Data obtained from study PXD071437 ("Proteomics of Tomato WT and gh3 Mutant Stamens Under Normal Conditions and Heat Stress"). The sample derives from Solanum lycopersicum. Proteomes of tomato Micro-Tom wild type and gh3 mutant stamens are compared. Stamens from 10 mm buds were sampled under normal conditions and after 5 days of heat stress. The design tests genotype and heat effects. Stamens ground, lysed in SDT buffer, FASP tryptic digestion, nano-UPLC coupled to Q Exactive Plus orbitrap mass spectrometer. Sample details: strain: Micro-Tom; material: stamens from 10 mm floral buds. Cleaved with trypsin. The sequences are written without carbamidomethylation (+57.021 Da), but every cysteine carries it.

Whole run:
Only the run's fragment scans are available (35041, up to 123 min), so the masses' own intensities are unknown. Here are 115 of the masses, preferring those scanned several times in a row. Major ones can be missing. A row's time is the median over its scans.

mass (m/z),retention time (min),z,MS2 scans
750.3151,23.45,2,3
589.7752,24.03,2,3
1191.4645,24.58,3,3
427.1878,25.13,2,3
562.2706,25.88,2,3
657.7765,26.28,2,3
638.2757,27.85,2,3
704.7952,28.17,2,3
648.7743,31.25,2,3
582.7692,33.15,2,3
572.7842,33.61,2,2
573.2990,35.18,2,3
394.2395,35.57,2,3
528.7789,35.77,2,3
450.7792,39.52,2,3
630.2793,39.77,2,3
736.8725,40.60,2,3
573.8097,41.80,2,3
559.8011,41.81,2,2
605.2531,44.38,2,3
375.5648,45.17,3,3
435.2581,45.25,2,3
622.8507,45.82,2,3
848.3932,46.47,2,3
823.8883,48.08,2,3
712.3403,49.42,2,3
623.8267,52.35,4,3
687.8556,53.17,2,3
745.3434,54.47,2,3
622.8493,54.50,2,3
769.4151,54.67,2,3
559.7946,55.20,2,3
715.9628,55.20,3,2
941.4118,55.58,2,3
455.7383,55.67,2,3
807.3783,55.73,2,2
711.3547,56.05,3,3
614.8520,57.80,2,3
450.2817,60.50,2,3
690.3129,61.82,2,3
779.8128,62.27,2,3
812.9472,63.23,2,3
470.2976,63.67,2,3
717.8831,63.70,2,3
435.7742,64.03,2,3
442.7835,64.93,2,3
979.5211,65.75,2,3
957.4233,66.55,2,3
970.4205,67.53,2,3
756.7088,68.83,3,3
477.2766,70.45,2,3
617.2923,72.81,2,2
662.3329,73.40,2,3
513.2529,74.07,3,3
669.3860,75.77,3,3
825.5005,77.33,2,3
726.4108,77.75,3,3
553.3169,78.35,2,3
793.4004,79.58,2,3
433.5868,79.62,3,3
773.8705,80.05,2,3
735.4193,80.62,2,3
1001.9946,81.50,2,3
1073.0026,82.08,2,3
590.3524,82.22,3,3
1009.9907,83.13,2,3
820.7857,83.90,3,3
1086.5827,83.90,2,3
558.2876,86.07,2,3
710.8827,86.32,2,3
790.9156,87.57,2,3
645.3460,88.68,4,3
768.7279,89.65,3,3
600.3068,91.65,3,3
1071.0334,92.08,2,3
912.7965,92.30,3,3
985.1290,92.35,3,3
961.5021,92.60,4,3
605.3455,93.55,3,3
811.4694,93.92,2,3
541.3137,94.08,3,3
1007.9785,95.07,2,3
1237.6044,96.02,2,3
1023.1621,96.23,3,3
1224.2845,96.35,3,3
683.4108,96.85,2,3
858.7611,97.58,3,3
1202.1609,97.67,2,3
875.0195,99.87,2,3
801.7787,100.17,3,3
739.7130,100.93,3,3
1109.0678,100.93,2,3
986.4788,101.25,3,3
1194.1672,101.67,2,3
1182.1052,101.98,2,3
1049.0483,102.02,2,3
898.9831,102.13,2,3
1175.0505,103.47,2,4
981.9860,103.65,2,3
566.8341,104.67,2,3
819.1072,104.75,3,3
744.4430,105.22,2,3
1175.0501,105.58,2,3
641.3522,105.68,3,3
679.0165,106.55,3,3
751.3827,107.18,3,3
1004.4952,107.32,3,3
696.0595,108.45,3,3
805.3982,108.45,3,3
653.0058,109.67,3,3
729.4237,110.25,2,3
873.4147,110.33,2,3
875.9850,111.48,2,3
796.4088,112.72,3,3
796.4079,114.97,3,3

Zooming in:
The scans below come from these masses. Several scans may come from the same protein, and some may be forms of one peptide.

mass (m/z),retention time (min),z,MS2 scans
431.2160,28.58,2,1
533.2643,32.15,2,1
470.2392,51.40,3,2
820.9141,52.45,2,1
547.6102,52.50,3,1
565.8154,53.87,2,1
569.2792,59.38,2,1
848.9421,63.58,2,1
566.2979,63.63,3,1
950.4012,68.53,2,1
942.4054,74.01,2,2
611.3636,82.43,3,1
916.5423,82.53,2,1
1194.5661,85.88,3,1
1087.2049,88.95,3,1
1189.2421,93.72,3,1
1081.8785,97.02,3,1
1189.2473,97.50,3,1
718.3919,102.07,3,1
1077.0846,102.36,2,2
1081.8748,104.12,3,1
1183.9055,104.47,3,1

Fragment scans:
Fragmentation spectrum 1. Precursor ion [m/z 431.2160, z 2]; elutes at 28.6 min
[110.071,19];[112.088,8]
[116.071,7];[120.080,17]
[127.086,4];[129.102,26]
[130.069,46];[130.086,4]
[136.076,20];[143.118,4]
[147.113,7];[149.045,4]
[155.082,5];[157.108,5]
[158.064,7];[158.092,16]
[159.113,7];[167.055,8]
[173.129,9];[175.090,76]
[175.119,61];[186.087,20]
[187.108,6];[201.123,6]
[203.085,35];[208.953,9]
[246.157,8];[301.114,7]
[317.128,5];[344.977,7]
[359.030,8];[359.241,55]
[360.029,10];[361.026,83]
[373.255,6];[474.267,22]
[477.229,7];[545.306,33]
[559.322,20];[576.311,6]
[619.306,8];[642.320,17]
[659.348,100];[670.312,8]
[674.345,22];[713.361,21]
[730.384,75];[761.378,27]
Ions assigned: 175.119 -> y1 | 246.157 -> y2 | 359.241 -> y3 | 474.267 -> y4 | 545.306 -> y5 | 659.348 -> y6 | 730.384 -> y7 | 203.085 -> b2 | 317.128 -> b3 | 157.108 -> y1-H2O | 158.092 -> y1-NH3 | 642.320 -> y6-NH3 | 713.361 -> y7-NH3 | 175.090 -> a2 | 186.087 -> int. AN | 301.114 -> int. NAD | 112.088 -> immonium R-NH3
Top candidate: MANADLAR, very strong
Apparently also in the isolation window: VSDADVVR/2 at m/z 430.73, with 187.108 -> b2 | 373.255 -> y3 | 559.322 -> y5 | 674.345 -> y6 | 761.378 -> y7

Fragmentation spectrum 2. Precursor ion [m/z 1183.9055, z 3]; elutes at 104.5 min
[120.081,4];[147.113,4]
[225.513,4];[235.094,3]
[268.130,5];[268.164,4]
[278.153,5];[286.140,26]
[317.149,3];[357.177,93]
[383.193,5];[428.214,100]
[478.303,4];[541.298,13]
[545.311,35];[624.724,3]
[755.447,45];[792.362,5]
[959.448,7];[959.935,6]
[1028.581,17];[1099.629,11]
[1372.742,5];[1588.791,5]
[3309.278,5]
Ions assigned: 147.113 -> y1 | 278.153 -> y2 | 545.311 -> y5 | 755.447 -> y7 | 1028.581 -> y10 | 286.140 -> b3 | 357.177 -> b4 | 428.214 -> b5 | 541.298 -> b6 | 268.130 -> b3-H2O | 268.164 -> int. PAV | 478.303 -> int. PLPAV | 120.081 -> immonium F
Top candidate: (+42.01)-ATAAAIPTTTVQSFENDMATDGGSAASSVPLPAVMK, strong

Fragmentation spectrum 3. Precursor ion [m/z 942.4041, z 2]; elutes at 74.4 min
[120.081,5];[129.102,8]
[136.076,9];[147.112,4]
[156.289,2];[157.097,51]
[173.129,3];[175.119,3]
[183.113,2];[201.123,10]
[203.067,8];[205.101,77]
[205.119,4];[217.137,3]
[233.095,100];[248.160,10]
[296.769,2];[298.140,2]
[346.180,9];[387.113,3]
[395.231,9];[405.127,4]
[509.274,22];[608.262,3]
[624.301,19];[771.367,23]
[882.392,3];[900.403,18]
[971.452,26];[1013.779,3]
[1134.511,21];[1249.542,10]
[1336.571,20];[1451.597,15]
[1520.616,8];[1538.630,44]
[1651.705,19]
Ions assigned: 147.112 -> y1 | 248.160 -> y2 | 395.231 -> y3 | 509.274 -> y4 | 624.301 -> y5 | 771.367 -> y6 | 900.403 -> y7 | 971.452 -> y8 | 1134.511 -> y9 | 1249.542 -> y10 | 1336.571 -> y11 | 1451.597 -> y12 | 1538.630 -> y13 | 1651.705 -> y14 | 233.095 -> b2 | 346.180 -> b3 | 129.102 -> y1-H2O | 882.392 -> y7-H2O | 1520.616 -> y13-H2O | 205.101 -> a2 | 173.129 -> int. IS-CO | 183.113 -> int. IS-H2O | 201.123 -> int. IS | 203.067 -> int. SD | 405.127 -> int. SDSD | 120.081 -> immonium F | 136.076 -> immonium Y
Top candidate: TMISDSDYAEFDNFTK, very strong

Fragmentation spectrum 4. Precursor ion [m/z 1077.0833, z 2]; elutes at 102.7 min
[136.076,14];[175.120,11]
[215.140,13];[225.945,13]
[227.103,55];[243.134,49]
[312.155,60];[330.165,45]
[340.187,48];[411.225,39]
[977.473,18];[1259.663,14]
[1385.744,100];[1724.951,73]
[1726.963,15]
Ions assigned: 977.473 -> y9 | 1385.744 -> y13 | 1724.951 -> y16 | 243.134 -> b2 | 330.165 -> b3 | 312.155 -> b3-H2O | 411.225 -> b4-H2O | 215.140 -> a2 | 227.103 -> int. PE | 340.187 -> int. PEL
Top candidate: IESVPELPLVVSDSIEGIEK, strong

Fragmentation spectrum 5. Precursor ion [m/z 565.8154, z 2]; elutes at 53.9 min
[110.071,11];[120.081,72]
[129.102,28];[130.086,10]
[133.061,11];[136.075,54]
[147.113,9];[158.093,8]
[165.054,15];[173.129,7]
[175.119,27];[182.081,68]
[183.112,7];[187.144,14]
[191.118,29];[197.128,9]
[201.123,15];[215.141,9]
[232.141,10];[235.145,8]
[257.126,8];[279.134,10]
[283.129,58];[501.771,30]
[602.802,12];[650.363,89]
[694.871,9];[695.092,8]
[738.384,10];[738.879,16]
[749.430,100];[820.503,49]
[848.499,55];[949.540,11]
Ions assigned: 182.081 -> y1 | 283.129 -> y2 | 650.363 -> b6 | 749.430 -> b7 | 848.499 -> b8 | 949.540 -> b9 | 820.503 -> a8 | 173.129 -> int. VT-CO | 183.112 -> int. VT-H2O | 201.123 -> int. VT | 136.075 -> immonium Y
Top candidate: APIRPDVVTY, moderate

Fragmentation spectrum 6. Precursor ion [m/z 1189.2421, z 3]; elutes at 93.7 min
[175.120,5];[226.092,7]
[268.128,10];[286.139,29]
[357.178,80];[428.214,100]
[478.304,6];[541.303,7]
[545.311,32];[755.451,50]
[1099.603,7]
Compared with scan 2, this peptide measures about 16.01 Da heavier. Shared peaks include that scan's b3, b4, b5, b6, y5 and y7.
Ions assigned: 545.311 -> y5 | 755.451 -> y7 | 286.139 -> b3 | 357.178 -> b4 | 428.214 -> b5 | 541.303 -> b6 | 268.128 -> b3-H2O | 478.304 -> int. PLPAV
Top candidate: (+42.01)-ATAAAIPTTTVQSFENDM(+15.99)ATDGGSAASSVPLPAVMK, weak

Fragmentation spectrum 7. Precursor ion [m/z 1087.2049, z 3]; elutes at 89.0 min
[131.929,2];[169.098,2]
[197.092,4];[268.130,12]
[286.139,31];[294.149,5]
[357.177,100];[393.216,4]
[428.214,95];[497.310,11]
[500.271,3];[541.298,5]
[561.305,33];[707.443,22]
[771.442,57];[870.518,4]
Ions assigned: 294.149 -> y2 | 393.216 -> y3 | 561.305 -> y5 | 771.442 -> y7 | 870.518 -> y8 | 286.139 -> b3 | 357.177 -> b4 | 428.214 -> b5 | 541.298 -> b6 | 497.310 -> y5-CH4SO | 707.443 -> y7-CH4SO | 197.092 -> b2-H2O | 268.130 -> b3-H2O | 169.098 -> int. PA | 500.271 -> int. PTTTV
Top candidate: (+42.01)-ATAAAIPTTTVQSLENDM(+15.99)ATDSAAVPLPAVM(+15.99)K, strong

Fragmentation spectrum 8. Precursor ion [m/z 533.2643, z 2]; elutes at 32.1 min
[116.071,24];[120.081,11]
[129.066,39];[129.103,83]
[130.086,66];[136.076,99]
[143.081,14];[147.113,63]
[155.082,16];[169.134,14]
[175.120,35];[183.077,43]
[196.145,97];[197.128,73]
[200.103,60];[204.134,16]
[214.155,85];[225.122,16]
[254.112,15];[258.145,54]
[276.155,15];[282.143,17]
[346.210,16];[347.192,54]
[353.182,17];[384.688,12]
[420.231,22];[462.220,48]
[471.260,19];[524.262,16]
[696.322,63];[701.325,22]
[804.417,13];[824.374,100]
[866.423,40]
Ions assigned: 147.113 -> y1 | 276.155 -> y2 | 347.192 -> y3 | 462.220 -> y4 | 696.322 -> y6 | 824.374 -> y8 | 129.103 -> y1-H2O | 130.086 -> y1-NH3 | 258.145 -> y2-H2O | 225.122 -> b2-NH3 | 282.143 -> b3-NH3 | 353.182 -> b4-NH3 | 701.325 -> b7-H2O | 214.155 -> a2 | 524.262 -> precursor-H2O++ | 129.066 -> int. GA | 136.076 -> immonium Y
Top candidate: QIGAYADAEK, very strong

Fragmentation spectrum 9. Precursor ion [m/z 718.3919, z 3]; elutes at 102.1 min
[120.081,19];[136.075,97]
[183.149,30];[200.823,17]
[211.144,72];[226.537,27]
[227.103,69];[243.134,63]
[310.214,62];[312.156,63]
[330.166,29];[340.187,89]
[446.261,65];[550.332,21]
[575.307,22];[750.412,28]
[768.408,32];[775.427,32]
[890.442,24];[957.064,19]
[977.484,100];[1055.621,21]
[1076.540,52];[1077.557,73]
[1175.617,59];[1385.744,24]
Same neutral mass as scan 4, at another charge. Shared peaks include scan 4's b2, b3, y9 and y13.
Ions assigned: 446.261 -> y4 | 575.307 -> y5 | 775.427 -> y7 | 890.442 -> y8 | 977.484 -> y9 | 1076.540 -> y10 | 1175.617 -> y11 | 1385.744 -> y13 | 243.134 -> b2 | 330.166 -> b3 | 768.408 -> b7 | 312.156 -> b3-H2O | 750.412 -> b7-H2O | 183.149 -> int. LP-CO | 211.144 -> int. LP | 227.103 -> int. PE | 310.214 -> int. PLV | 340.187 -> int. PEL
Top candidate: IESVPELPLVVSDSIEGIEK, very strong

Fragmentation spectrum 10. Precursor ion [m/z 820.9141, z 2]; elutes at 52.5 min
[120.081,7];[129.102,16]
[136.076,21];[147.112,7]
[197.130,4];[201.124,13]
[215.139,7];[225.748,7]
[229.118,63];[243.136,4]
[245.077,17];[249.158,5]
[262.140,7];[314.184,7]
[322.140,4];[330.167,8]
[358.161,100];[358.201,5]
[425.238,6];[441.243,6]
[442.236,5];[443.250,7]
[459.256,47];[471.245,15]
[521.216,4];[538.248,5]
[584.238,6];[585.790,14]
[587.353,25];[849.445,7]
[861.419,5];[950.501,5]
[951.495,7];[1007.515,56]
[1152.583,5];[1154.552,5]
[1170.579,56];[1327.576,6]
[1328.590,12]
Ions assigned: 147.112 -> y1 | 459.256 -> y4 | 587.353 -> y5 | 849.445 -> y7 | 950.501 -> y8 | 1007.515 -> y9 | 1170.579 -> y10 | 585.790 -> y10++ | 229.118 -> b2 | 358.161 -> b3 | 471.245 -> b4 | 129.102 -> y1-H2O | 441.243 -> y4-H2O | 201.124 -> a2 | 330.167 -> a3 | 443.250 -> a4 | 215.139 -> int. EI-CO | 243.136 -> int. EI | 245.077 -> int. DE | 322.140 -> int. YGT | 120.081 -> immonium F | 136.076 -> immonium Y
Top candidate: LDEIYGTFDKPSQK, very strong

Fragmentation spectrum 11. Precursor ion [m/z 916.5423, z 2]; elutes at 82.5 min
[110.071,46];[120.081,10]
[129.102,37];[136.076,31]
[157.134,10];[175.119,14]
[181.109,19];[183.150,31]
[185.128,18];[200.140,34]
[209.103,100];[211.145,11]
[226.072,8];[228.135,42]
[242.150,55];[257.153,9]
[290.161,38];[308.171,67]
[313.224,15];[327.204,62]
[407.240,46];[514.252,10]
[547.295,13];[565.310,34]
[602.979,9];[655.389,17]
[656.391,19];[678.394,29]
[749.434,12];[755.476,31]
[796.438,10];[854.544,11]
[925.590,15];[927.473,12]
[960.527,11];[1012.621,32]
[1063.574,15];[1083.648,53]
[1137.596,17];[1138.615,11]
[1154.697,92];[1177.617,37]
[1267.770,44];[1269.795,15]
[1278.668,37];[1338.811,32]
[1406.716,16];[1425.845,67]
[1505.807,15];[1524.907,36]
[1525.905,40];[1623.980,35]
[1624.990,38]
Ions assigned: 175.119 -> y1 | 755.476 -> y7 | 854.544 -> y8 | 925.590 -> y9 | 1012.621 -> y10 | 1083.648 -> y11 | 1154.697 -> y12 | 1267.770 -> y13 | 1338.811 -> y14 | 1425.845 -> y15 | 1524.907 -> y16 | 1623.980 -> y17 | 209.103 -> b2 | 308.171 -> b3 | 407.240 -> b4 | 565.310 -> b6 | 678.394 -> b7 | 749.434 -> b8 | 290.161 -> b3-H2O | 547.295 -> b6-H2O | 960.527 -> b11-H2O | 181.109 -> a2 | 157.134 -> int. AI-CO | 185.128 -> int. AI | 327.204 -> int. AIAA | 110.071 -> immonium H | 1525.905 -> y16 13C | 1624.990 -> y17 13C
Top candidate: HAVVSAIAASAVPSLVLAR, very strong

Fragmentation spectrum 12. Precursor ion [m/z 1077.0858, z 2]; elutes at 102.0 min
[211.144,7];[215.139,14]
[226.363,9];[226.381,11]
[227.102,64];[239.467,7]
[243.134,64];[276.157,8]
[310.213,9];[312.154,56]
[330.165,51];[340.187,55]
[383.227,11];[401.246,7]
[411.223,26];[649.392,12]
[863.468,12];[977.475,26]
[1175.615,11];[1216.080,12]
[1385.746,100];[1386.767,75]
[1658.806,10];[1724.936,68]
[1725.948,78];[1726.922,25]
The same neutral mass as scan 9, in a different charge state and at about the same time. Shared peaks include scan 9's b2, b3, y9, y11 and y13.
Ions assigned: 276.157 -> y2 | 977.475 -> y9 | 1175.615 -> y11 | 1385.746 -> y13 | 1724.936 -> y16 | 243.134 -> b2 | 330.165 -> b3 | 312.154 -> b3-H2O | 411.223 -> b4-H2O | 215.139 -> a2 | 211.144 -> int. LP | 227.102 -> int. PE | 310.213 -> int. PLV | 340.187 -> int. PEL | 649.392 -> int. PELPLV | 1725.948 -> y16 13C
Top candidate: IESVPELPLVVSDSIEGIEK, strong

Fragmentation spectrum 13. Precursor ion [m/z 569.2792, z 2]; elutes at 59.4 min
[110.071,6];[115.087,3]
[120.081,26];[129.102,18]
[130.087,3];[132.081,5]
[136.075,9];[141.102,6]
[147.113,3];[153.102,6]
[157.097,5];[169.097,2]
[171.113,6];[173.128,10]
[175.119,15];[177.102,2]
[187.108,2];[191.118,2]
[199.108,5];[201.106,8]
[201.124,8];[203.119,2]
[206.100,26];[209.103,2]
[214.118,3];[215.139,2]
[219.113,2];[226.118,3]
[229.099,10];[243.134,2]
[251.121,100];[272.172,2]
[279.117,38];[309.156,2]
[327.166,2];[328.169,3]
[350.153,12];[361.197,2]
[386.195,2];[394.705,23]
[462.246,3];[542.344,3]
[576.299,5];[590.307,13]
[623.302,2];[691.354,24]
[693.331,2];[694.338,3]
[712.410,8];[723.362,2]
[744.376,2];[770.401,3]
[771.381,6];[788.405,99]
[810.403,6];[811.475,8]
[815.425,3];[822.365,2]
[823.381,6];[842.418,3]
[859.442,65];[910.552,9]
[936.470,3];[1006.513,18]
Ions assigned: 175.119 -> y1 | 361.197 -> y2 | 462.246 -> y3 | 590.307 -> y4 | 691.354 -> y5 | 788.405 -> y6 | 394.705 -> y6++ | 859.442 -> y7 | 1006.513 -> y8 | 279.117 -> b2 | 350.153 -> b3 | 770.401 -> y6-H2O | 771.381 -> y6-NH3 | 386.195 -> y6-NH3++ | 842.418 -> y7-NH3 | 251.121 -> a2 | 141.102 -> int. AP-CO | 169.097 -> int. AP | 171.113 -> int. PT-CO | 191.118 -> int. FA-CO | 199.108 -> int. PT | 219.113 -> int. FA | 309.156 -> int. PTQ-H2O | 327.166 -> int. PTQ | 120.081 -> immonium F
Top candidate: MFAPTQTWR, very strong

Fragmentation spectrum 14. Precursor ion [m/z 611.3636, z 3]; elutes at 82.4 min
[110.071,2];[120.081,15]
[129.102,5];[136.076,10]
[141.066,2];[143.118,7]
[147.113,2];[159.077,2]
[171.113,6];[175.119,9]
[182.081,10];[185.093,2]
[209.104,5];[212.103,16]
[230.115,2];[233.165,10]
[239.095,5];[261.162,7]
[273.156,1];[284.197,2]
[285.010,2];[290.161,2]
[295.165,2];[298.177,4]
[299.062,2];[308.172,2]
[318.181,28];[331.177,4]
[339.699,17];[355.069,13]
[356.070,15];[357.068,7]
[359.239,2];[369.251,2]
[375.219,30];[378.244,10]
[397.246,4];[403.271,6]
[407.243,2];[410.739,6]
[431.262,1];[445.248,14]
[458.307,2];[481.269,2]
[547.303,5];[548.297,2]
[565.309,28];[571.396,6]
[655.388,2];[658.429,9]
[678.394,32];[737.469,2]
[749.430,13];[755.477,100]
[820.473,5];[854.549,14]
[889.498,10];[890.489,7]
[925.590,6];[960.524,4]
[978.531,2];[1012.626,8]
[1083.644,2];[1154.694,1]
The same neutral mass as scan 11, in a different charge state and at about the same time. The peaks in common include scan 11's b8, y1, y7, y8, y9, y10, y11 and y12.
Ions assigned: 175.119 -> y1 | 359.239 -> y3 | 458.307 -> y4 | 571.396 -> y5 | 658.429 -> y6 | 755.477 -> y7 | 378.244 -> y7++ | 854.549 -> y8 | 925.590 -> y9 | 1012.626 -> y10 | 1083.644 -> y11 | 1154.694 -> y12 | 209.104 -> b2 | 308.172 -> b3 | 407.243 -> b4 | 565.309 -> b6 | 678.394 -> b7 | 339.699 -> b7++ | 749.430 -> b8 | 375.219 -> b8++ | 820.473 -> b9 | 410.739 -> b9++ | 978.531 -> b11 | 737.469 -> y7-H2O | 290.161 -> b3-H2O | 547.303 -> b6-H2O | 889.498 -> b10-H2O | 445.248 -> b10-H2O++ | 960.524 -> b11-H2O | 141.066 -> int. SA-H2O | 143.118 -> int. AV-CO | 159.077 -> int. SA | 171.113 -> int. AV | 185.093 -> int. PS | 212.103 -> int. AAS-H2O | 230.115 -> int. AAS | 284.197 -> int. VLA | 298.177 -> int. PSL | 397.246 -> int. VPSL | 110.071 -> immonium H
Top candidate: HAVVSAIAASAVPSLVLAR, very strong

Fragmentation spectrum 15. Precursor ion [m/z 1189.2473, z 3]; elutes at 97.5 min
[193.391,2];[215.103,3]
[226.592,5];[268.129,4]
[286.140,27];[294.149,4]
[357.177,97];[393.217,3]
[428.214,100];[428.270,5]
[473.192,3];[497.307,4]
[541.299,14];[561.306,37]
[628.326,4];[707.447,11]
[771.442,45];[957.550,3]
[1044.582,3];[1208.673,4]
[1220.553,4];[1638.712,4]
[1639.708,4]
Compared with scan 2, the neutral mass is about 16.03 Da heavier. The peaks in common include scan 2's b3, b4, b5 and b6.
Ions assigned: 294.149 -> y2 | 393.217 -> y3 | 561.306 -> y5 | 771.442 -> y7 | 957.550 -> y9 | 1044.582 -> y10 | 215.103 -> b2 | 286.140 -> b3 | 357.177 -> b4 | 428.214 -> b5 | 541.299 -> b6 | 497.307 -> y5-CH4SO | 707.447 -> y7-CH4SO | 268.129 -> b3-H2O
Top candidate: (+42.01)-ATAAAIPTTTVQSFENDMATDGGSAASSVPLPAVM(+15.99)K, strong

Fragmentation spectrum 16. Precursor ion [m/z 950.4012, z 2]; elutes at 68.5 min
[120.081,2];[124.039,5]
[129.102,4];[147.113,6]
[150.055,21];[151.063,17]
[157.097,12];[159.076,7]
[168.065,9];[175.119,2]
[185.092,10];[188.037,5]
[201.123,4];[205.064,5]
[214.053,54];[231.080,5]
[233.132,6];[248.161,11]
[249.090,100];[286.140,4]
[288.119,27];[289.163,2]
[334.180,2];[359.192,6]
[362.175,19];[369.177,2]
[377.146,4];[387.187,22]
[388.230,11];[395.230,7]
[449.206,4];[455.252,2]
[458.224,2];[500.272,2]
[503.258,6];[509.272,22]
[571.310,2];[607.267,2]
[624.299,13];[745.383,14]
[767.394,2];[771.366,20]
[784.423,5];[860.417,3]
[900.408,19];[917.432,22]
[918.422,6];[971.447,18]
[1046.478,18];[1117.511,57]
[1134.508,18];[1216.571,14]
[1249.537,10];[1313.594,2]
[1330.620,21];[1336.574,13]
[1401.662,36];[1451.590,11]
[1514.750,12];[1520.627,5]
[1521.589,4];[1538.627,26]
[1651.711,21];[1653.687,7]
Relative to scan 3, this peptide measures about 15.99 Da heavier. Shared peaks include scan 3's y7, y8, y9, y10, y11, y12, y13 and y14. Shifted by that mass: scan 3's b2 to 249.090, b3 to 362.175.
Ions assigned: 147.113 -> y1 | 248.161 -> y2 | 395.230 -> y3 | 509.272 -> y4 | 624.299 -> y5 | 771.366 -> y6 | 900.408 -> y7 | 971.447 -> y8 | 1134.508 -> y9 | 1249.537 -> y10 | 1336.574 -> y11 | 1451.590 -> y12 | 1538.627 -> y13 | 1651.711 -> y14 | 249.090 -> b2 | 362.175 -> b3 | 449.206 -> b4 | 129.102 -> y1-H2O | 607.267 -> y5-NH3 | 1520.627 -> y13-H2O | 1521.589 -> y13-NH3 | 185.092 -> b2-CH4SO | 231.080 -> b2-H2O | 334.180 -> a3 | 201.123 -> int. IS | 377.146 -> int. FDN | 120.081 -> immonium F
Top candidate: TM(+15.99)ISDSDYAEFDNFTK, very strong
Apparently also in the isolation window: TGEVIANVAEGDLEDVNR/2 at m/z 950.97, with 159.076 -> b2 | 175.119 -> y1 | 288.119 -> b3 | 289.163 -> y2 | 387.187 -> b4 | 388.230 -> y3 | 500.272 -> b5 | 503.258 -> y4 | 571.310 -> b6 | 745.383 -> y6 | 784.423 -> b8 | 917.432 -> y8 | 1046.478 -> y9 | 1117.511 -> y10 | 1330.620 -> y12 | 1401.662 -> y13 | 1514.750 -> y14

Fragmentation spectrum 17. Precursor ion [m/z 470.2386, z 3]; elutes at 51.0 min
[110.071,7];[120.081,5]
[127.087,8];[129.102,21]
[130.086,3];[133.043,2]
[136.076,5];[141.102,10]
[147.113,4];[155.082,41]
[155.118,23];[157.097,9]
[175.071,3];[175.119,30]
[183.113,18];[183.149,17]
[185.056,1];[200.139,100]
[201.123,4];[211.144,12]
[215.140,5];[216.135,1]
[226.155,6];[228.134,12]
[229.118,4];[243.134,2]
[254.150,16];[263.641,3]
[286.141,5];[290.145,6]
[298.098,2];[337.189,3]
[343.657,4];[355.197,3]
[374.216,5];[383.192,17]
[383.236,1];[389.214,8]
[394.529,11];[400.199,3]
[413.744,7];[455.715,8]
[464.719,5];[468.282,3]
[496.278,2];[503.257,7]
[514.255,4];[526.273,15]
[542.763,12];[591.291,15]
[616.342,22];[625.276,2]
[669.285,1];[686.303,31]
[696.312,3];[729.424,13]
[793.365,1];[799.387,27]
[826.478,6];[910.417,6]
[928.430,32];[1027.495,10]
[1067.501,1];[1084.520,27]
Ions assigned: 175.119 -> y1 | 290.145 -> y2 | 389.214 -> y3 | 526.273 -> y4 | 263.641 -> y4++ | 686.303 -> y5 | 343.657 -> y5++ | 799.387 -> y6 | 400.199 -> y6++ | 928.430 -> y7 | 464.719 -> y7++ | 1027.495 -> y8 | 514.255 -> y8++ | 1084.520 -> y9 | 542.763 -> y9++ | 591.291 -> y10++ | 394.529 -> y10+++ | 228.134 -> b2 | 910.417 -> y7-H2O | 455.715 -> y7-H2O++ | 1067.501 -> y9-NH3 | 200.139 -> a2 | 127.087 -> int. PG-CO | 129.102 -> int. GV-CO | 155.082 -> int. PG | 157.097 -> int. GV | 183.149 -> int. LP-CO | 201.123 -> int. VE-CO | 211.144 -> int. LP | 215.140 -> int. EI-CO | 229.118 -> int. VE | 243.134 -> int. EI | 254.150 -> int. PGV | 286.141 -> int. GVE | 298.098 -> int. CH | 383.192 -> int. PGVE | 496.278 -> int. PGVEI | 110.071 -> immonium H | 133.043 -> immonium C(cam)
Top candidate: NLPGVEICHVDR, weak / NIPGVEICHVDR, weak
The I/L forms fit the peaks equally well.

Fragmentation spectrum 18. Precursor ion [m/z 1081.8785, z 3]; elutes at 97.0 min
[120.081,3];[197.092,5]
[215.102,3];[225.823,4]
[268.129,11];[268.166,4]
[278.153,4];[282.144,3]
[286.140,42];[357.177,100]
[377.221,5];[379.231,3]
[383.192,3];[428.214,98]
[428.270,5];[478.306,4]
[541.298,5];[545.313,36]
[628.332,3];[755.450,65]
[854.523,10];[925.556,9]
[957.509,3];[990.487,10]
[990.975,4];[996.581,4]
Relative to scan 7, the neutral mass is about 15.98 Da lighter. Recurring here: that scan's b3, b4, b5 and b6. Shifted by that mass: scan 7's y5 to 545.313, y7 to 755.450, y8 to 854.523.
Ions assigned: 278.153 -> y2 | 377.221 -> y3 | 545.313 -> y5 | 755.450 -> y7 | 854.523 -> y8 | 925.556 -> y9 | 215.102 -> b2 | 286.140 -> b3 | 357.177 -> b4 | 428.214 -> b5 | 541.298 -> b6 | 197.092 -> b2-H2O | 268.129 -> b3-H2O | 268.166 -> int. AVP | 478.306 -> int. PLPAV | 628.332 -> int. PTTTVQ
Top candidate: (+42.01)-ATAAAIPTTTVQSLENDM(+15.99)ATDSAAVPLPAVMK, strong

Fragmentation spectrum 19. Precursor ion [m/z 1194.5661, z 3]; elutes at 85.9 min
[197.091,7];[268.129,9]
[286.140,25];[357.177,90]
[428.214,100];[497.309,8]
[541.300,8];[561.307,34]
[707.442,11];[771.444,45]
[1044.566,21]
Relative to scan 15, this peptide measures about 15.96 Da heavier. The peaks in common include scan 15's b3, b4, b5, b6, y5 and y7.
Ions assigned: 561.307 -> y5 | 771.444 -> y7 | 286.140 -> b3 | 357.177 -> b4 | 428.214 -> b5 | 541.300 -> b6 | 497.309 -> y5-CH4SO | 707.442 -> y7-CH4SO | 197.091 -> b2-H2O | 268.129 -> b3-H2O
Top candidate: (+42.01)-ATAAAIPTTTVQSFENDM(+15.99)ATDGGSAASSVPLPAVM(+15.99)K, weak

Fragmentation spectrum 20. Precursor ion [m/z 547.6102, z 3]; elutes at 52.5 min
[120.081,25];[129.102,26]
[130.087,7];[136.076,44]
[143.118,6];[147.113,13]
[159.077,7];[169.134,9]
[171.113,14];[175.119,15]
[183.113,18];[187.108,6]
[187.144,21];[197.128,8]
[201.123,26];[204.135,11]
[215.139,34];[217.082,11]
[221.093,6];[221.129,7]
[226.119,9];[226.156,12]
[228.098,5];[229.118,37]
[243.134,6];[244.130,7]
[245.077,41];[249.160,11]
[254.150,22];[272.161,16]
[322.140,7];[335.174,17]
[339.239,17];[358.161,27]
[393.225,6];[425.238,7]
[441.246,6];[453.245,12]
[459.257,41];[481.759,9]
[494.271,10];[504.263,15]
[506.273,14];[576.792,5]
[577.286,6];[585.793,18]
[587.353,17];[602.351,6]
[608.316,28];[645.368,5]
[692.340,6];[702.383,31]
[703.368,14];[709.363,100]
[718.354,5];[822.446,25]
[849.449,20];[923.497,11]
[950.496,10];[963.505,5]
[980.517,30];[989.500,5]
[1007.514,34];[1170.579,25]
Same neutral mass as scan 10, in a different charge state and at about the same time. The peaks in common include scan 10's y1, y4, y5, y7, y8, y9, y10 and y10++.
Ions assigned: 147.113 -> y1 | 459.257 -> y4 | 587.353 -> y5 | 702.383 -> y6 | 849.449 -> y7 | 950.496 -> y8 | 1007.514 -> y9 | 504.263 -> y9++ | 1170.579 -> y10 | 585.793 -> y10++ | 229.118 -> b2 | 358.161 -> b3 | 129.102 -> y1-H2O | 130.087 -> y1-NH3 | 441.246 -> y4-H2O | 221.129 -> y4-H2O++ | 989.500 -> y9-H2O | 576.792 -> y10-H2O++ | 577.286 -> y10-NH3++ | 201.123 -> a2 | 322.140 -> int. YGT | 120.081 -> immonium F | 136.076 -> immonium Y
Top candidate: LDEIYGTFDKPSQK, very strong
Apparently also in the isolation window: LGTITNTAFR/2 at m/z 547.30, with 171.113 -> b2 | 175.119 -> y1 | 272.161 -> b3 | 393.225 -> y3 | 494.271 -> y4 | 608.316 -> y5 | 709.363 -> y6 | 822.446 -> y7 | 923.497 -> y8 | 980.517 -> y9

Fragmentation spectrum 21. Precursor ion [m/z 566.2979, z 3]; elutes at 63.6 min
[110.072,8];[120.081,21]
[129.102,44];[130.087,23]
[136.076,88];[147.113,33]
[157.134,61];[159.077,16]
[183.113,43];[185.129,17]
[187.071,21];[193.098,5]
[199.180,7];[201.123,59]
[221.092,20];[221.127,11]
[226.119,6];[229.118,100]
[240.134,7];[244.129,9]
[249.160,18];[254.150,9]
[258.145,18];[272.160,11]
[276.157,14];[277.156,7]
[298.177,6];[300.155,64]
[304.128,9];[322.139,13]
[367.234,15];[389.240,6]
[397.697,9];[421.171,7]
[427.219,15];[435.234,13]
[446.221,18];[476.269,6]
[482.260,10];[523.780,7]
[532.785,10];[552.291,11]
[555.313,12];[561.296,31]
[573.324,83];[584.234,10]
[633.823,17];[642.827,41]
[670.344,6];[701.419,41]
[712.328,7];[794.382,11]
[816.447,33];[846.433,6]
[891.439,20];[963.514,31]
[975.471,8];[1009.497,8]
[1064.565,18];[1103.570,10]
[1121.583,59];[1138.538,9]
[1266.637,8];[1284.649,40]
Ions assigned: 147.113 -> y1 | 276.157 -> y2 | 389.240 -> y3 | 476.269 -> y4 | 573.324 -> y5 | 701.419 -> y6 | 816.447 -> y7 | 963.514 -> y8 | 482.260 -> y8++ | 1064.565 -> y9 | 532.785 -> y9++ | 1121.583 -> y10 | 561.296 -> y10++ | 1284.649 -> y11 | 642.827 -> y11++ | 229.118 -> b2 | 300.155 -> b3 | 129.102 -> y1-H2O | 130.087 -> y1-NH3 | 258.145 -> y2-H2O | 555.313 -> y5-H2O | 523.780 -> y9-H2O++ | 1103.570 -> y10-H2O | 552.291 -> y10-H2O++ | 1266.637 -> y11-H2O | 633.823 -> y11-H2O++ | 201.123 -> a2 | 272.160 -> a3 | 157.134 -> int. AI-CO | 159.077 -> int. GT | 185.129 -> int. AI | 187.071 -> int. DA | 193.098 -> int. YG-CO | 221.092 -> int. YG | 244.129 -> int. DK | 249.160 -> int. IY-CO | 277.156 -> int. IY | 298.177 -> int. PSL | 304.128 -> int. YGT-H2O | 322.139 -> int. YGT | 421.171 -> int. GTFD | 427.219 -> int. PSLE | 120.081 -> immonium F | 136.076 -> immonium Y
Top candidate: LDAIYGTFDKPSLEK, very strong

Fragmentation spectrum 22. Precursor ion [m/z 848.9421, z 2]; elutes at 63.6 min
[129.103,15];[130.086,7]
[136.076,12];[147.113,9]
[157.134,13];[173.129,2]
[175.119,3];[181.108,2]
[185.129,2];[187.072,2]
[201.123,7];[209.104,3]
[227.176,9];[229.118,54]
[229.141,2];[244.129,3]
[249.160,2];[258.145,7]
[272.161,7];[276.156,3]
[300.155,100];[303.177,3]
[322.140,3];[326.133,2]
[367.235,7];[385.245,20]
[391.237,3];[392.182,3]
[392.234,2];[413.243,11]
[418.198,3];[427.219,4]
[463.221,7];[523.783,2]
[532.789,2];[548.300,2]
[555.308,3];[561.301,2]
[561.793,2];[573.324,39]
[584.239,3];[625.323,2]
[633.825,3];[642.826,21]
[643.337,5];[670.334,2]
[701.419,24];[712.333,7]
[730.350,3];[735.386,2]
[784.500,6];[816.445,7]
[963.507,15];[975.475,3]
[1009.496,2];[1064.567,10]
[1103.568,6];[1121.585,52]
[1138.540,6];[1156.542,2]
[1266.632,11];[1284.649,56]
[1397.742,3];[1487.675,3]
Same neutral mass as scan 21, at another charge and at about the same time. The peaks in common include that scan's y7, y8, y9, y9++, y10, y10++, y11 and y11++.
Ions assigned: 147.113 -> y1 | 276.156 -> y2 | 573.324 -> y5 | 701.419 -> y6 | 816.445 -> y7 | 963.507 -> y8 | 1064.567 -> y9 | 532.789 -> y9++ | 1121.585 -> y10 | 561.301 -> y10++ | 1284.649 -> y11 | 642.826 -> y11++ | 1397.742 -> y12 | 229.118 -> b2 | 300.155 -> b3 | 413.243 -> b4 | 129.103 -> y1-H2O | 130.086 -> y1-NH3 | 258.145 -> y2-H2O | 555.308 -> y5-H2O | 523.783 -> y9-H2O++ | 1103.568 -> y10-H2O | 1266.632 -> y11-H2O | 633.825 -> y11-H2O++ | 201.123 -> a2 | 272.161 -> a3 | 385.245 -> a4 | 157.134 -> int. AI-CO | 185.129 -> int. AI | 187.072 -> int. DA | 244.129 -> int. DK | 322.140 -> int. YGT | 427.219 -> int. PSLE | 463.221 -> int. DAIY | 136.076 -> immonium Y
Top candidate: LDAIYGTFDKPSLEK, very strong

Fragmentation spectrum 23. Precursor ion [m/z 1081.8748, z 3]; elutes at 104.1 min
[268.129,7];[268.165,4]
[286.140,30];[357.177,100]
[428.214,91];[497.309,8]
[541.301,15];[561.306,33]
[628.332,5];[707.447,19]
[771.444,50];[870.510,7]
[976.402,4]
The same precursor as scan 18, but 7 min later. A modification may sit on another residue here, which would move the fragments between the two sites. The peaks in common include scan 18's b3, b4, b5 and b6.
Ions assigned: 561.306 -> y5 | 771.444 -> y7 | 870.510 -> y8 | 286.140 -> b3 | 357.177 -> b4 | 428.214 -> b5 | 541.301 -> b6 | 497.309 -> y5-CH4SO | 707.447 -> y7-CH4SO | 268.129 -> b3-H2O | 268.165 -> int. AVP | 628.332 -> int. PTTTVQ
Top candidate: (+42.01)-ATAAAIPTTTVQSLENDMATDSAAVPLPAVM(+15.99)K, weak

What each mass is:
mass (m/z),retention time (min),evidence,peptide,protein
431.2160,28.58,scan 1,MANADLAR,a variant or close relative of Large ribosomal subunit protein uL4 C-terminal domain-containing protein (A0A3Q7IMU3)
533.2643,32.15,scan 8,QIGAYADAEK,a variant or close relative of Large ribosomal subunit protein uL4 C-terminal domain-containing protein (A0A3Q7IMU3)
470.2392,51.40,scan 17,NLPGVEICHVDR (I or L uncertain),a variant or close relative of Large ribosomal subunit protein uL4 C-terminal domain-containing protein (A0A3Q7IMU3)
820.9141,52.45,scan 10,LDEIYGTFDKPSQK,a variant or close relative of Large ribosomal subunit protein uL4 C-terminal domain-containing protein (A0A3Q7IMU3)
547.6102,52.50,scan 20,LDEIYGTFDKPSQK,a variant or close relative of Large ribosomal subunit protein uL4 C-terminal domain-containing protein (A0A3Q7IMU3)
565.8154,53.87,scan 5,APIRPDVVTY (uncertain),"Large ribosomal subunit protein uL4 C-terminal domain-containing protein (A0A3Q7IMU3), if the peptide is right"
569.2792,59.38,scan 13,MFAPTQTWR,a variant or close relative of Large ribosomal subunit protein uL4 C-terminal domain-containing protein (A0A3Q7IMU3)
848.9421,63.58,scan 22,LDAIYGTFDKPSLEK,a variant or close relative of Large ribosomal subunit protein uL4 C-terminal domain-containing protein (A0A3Q7IMU3)
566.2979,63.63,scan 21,LDAIYGTFDKPSLEK,a variant or close relative of Large ribosomal subunit protein uL4 C-terminal domain-containing protein (A0A3Q7IMU3)
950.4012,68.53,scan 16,TM(+15.99)ISDSDYAEFDNFTK,a variant or close relative of Large ribosomal subunit protein uL4 C-terminal domain-containing protein (A0A3Q7IMU3)
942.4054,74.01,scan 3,TMISDSDYAEFDNFTK,a variant or close relative of Large ribosomal subunit protein uL4 C-terminal domain-containing protein (A0A3Q7IMU3)
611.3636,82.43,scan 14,HAVVSAIAASAVPSLVLAR,a variant or close relative of Large ribosomal subunit protein uL4 C-terminal domain-containing protein (A0A3Q7IMU3)
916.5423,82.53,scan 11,HAVVSAIAASAVPSLVLAR,a variant or close relative of Large ribosomal subunit protein uL4 C-terminal domain-containing protein (A0A3Q7IMU3)
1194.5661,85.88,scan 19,(+42.01)-ATAAAIPTTTVQSFENDM(+15.99)ATDGGSAASSVPLPAVM(+15.99)K (uncertain),"a variant or close relative of Large ribosomal subunit protein uL4 C-terminal domain-containing protein (A0A3Q7IMU3), if the peptide is right"
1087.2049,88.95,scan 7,(+42.01)-ATAAAIPTTTVQSLENDM(+15.99)ATDSAAVPLPAVM(+15.99)K,a variant or close relative of Large ribosomal subunit protein uL4 C-terminal domain-containing protein (A0A3Q7IMU3)
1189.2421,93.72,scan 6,(+42.01)-ATAAAIPTTTVQSFENDM(+15.99)ATDGGSAASSVPLPAVMK (uncertain),"a variant or close relative of Large ribosomal subunit protein uL4 C-terminal domain-containing protein (A0A3Q7IMU3), if the peptide is right"
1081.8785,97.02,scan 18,(+42.01)-ATAAAIPTTTVQSLENDM(+15.99)ATDSAAVPLPAVMK,a variant or close relative of Large ribosomal subunit protein uL4 C-terminal domain-containing protein (A0A3Q7IMU3)
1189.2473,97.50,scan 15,(+42.01)-ATAAAIPTTTVQSFENDMATDGGSAASSVPLPAVM(+15.99)K,a variant or close relative of Large ribosomal subunit protein uL4 C-terminal domain-containing protein (A0A3Q7IMU3)
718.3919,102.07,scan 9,IESVPELPLVVSDSIEGIEK,a variant or close relative of Large ribosomal subunit protein uL4 C-terminal domain-containing protein (A0A3Q7IMU3)
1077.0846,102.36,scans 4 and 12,IESVPELPLVVSDSIEGIEK,a variant or close relative of Large ribosomal subunit protein uL4 C-terminal domain-containing protein (A0A3Q7IMU3)
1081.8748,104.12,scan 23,(+42.01)-ATAAAIPTTTVQSLENDMATDSAAVPLPAVM(+15.99)K (uncertain),"a variant or close relative of Large ribosomal subunit protein uL4 C-terminal domain-containing protein (A0A3Q7IMU3), if the peptide is right"
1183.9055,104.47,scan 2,(+42.01)-ATAAAIPTTTVQSFENDMATDGGSAASSVPLPAVMK,a variant or close relative of Large ribosomal subunit protein uL4 C-terminal domain-containing protein (A0A3Q7IMU3)

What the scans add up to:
- Scans 1, 2, 3, 4, 7, 8, 9, 10, 11, 12, 13, 14, 15, 16, 17, 18, 20, 21 and 22: 11 peptides of Large ribosomal subunit protein uL4 C-terminal domain-containing protein (A0A3Q7IMU3) or of its close relatives. Scans 5, 6, 19 and 23 may belong here too.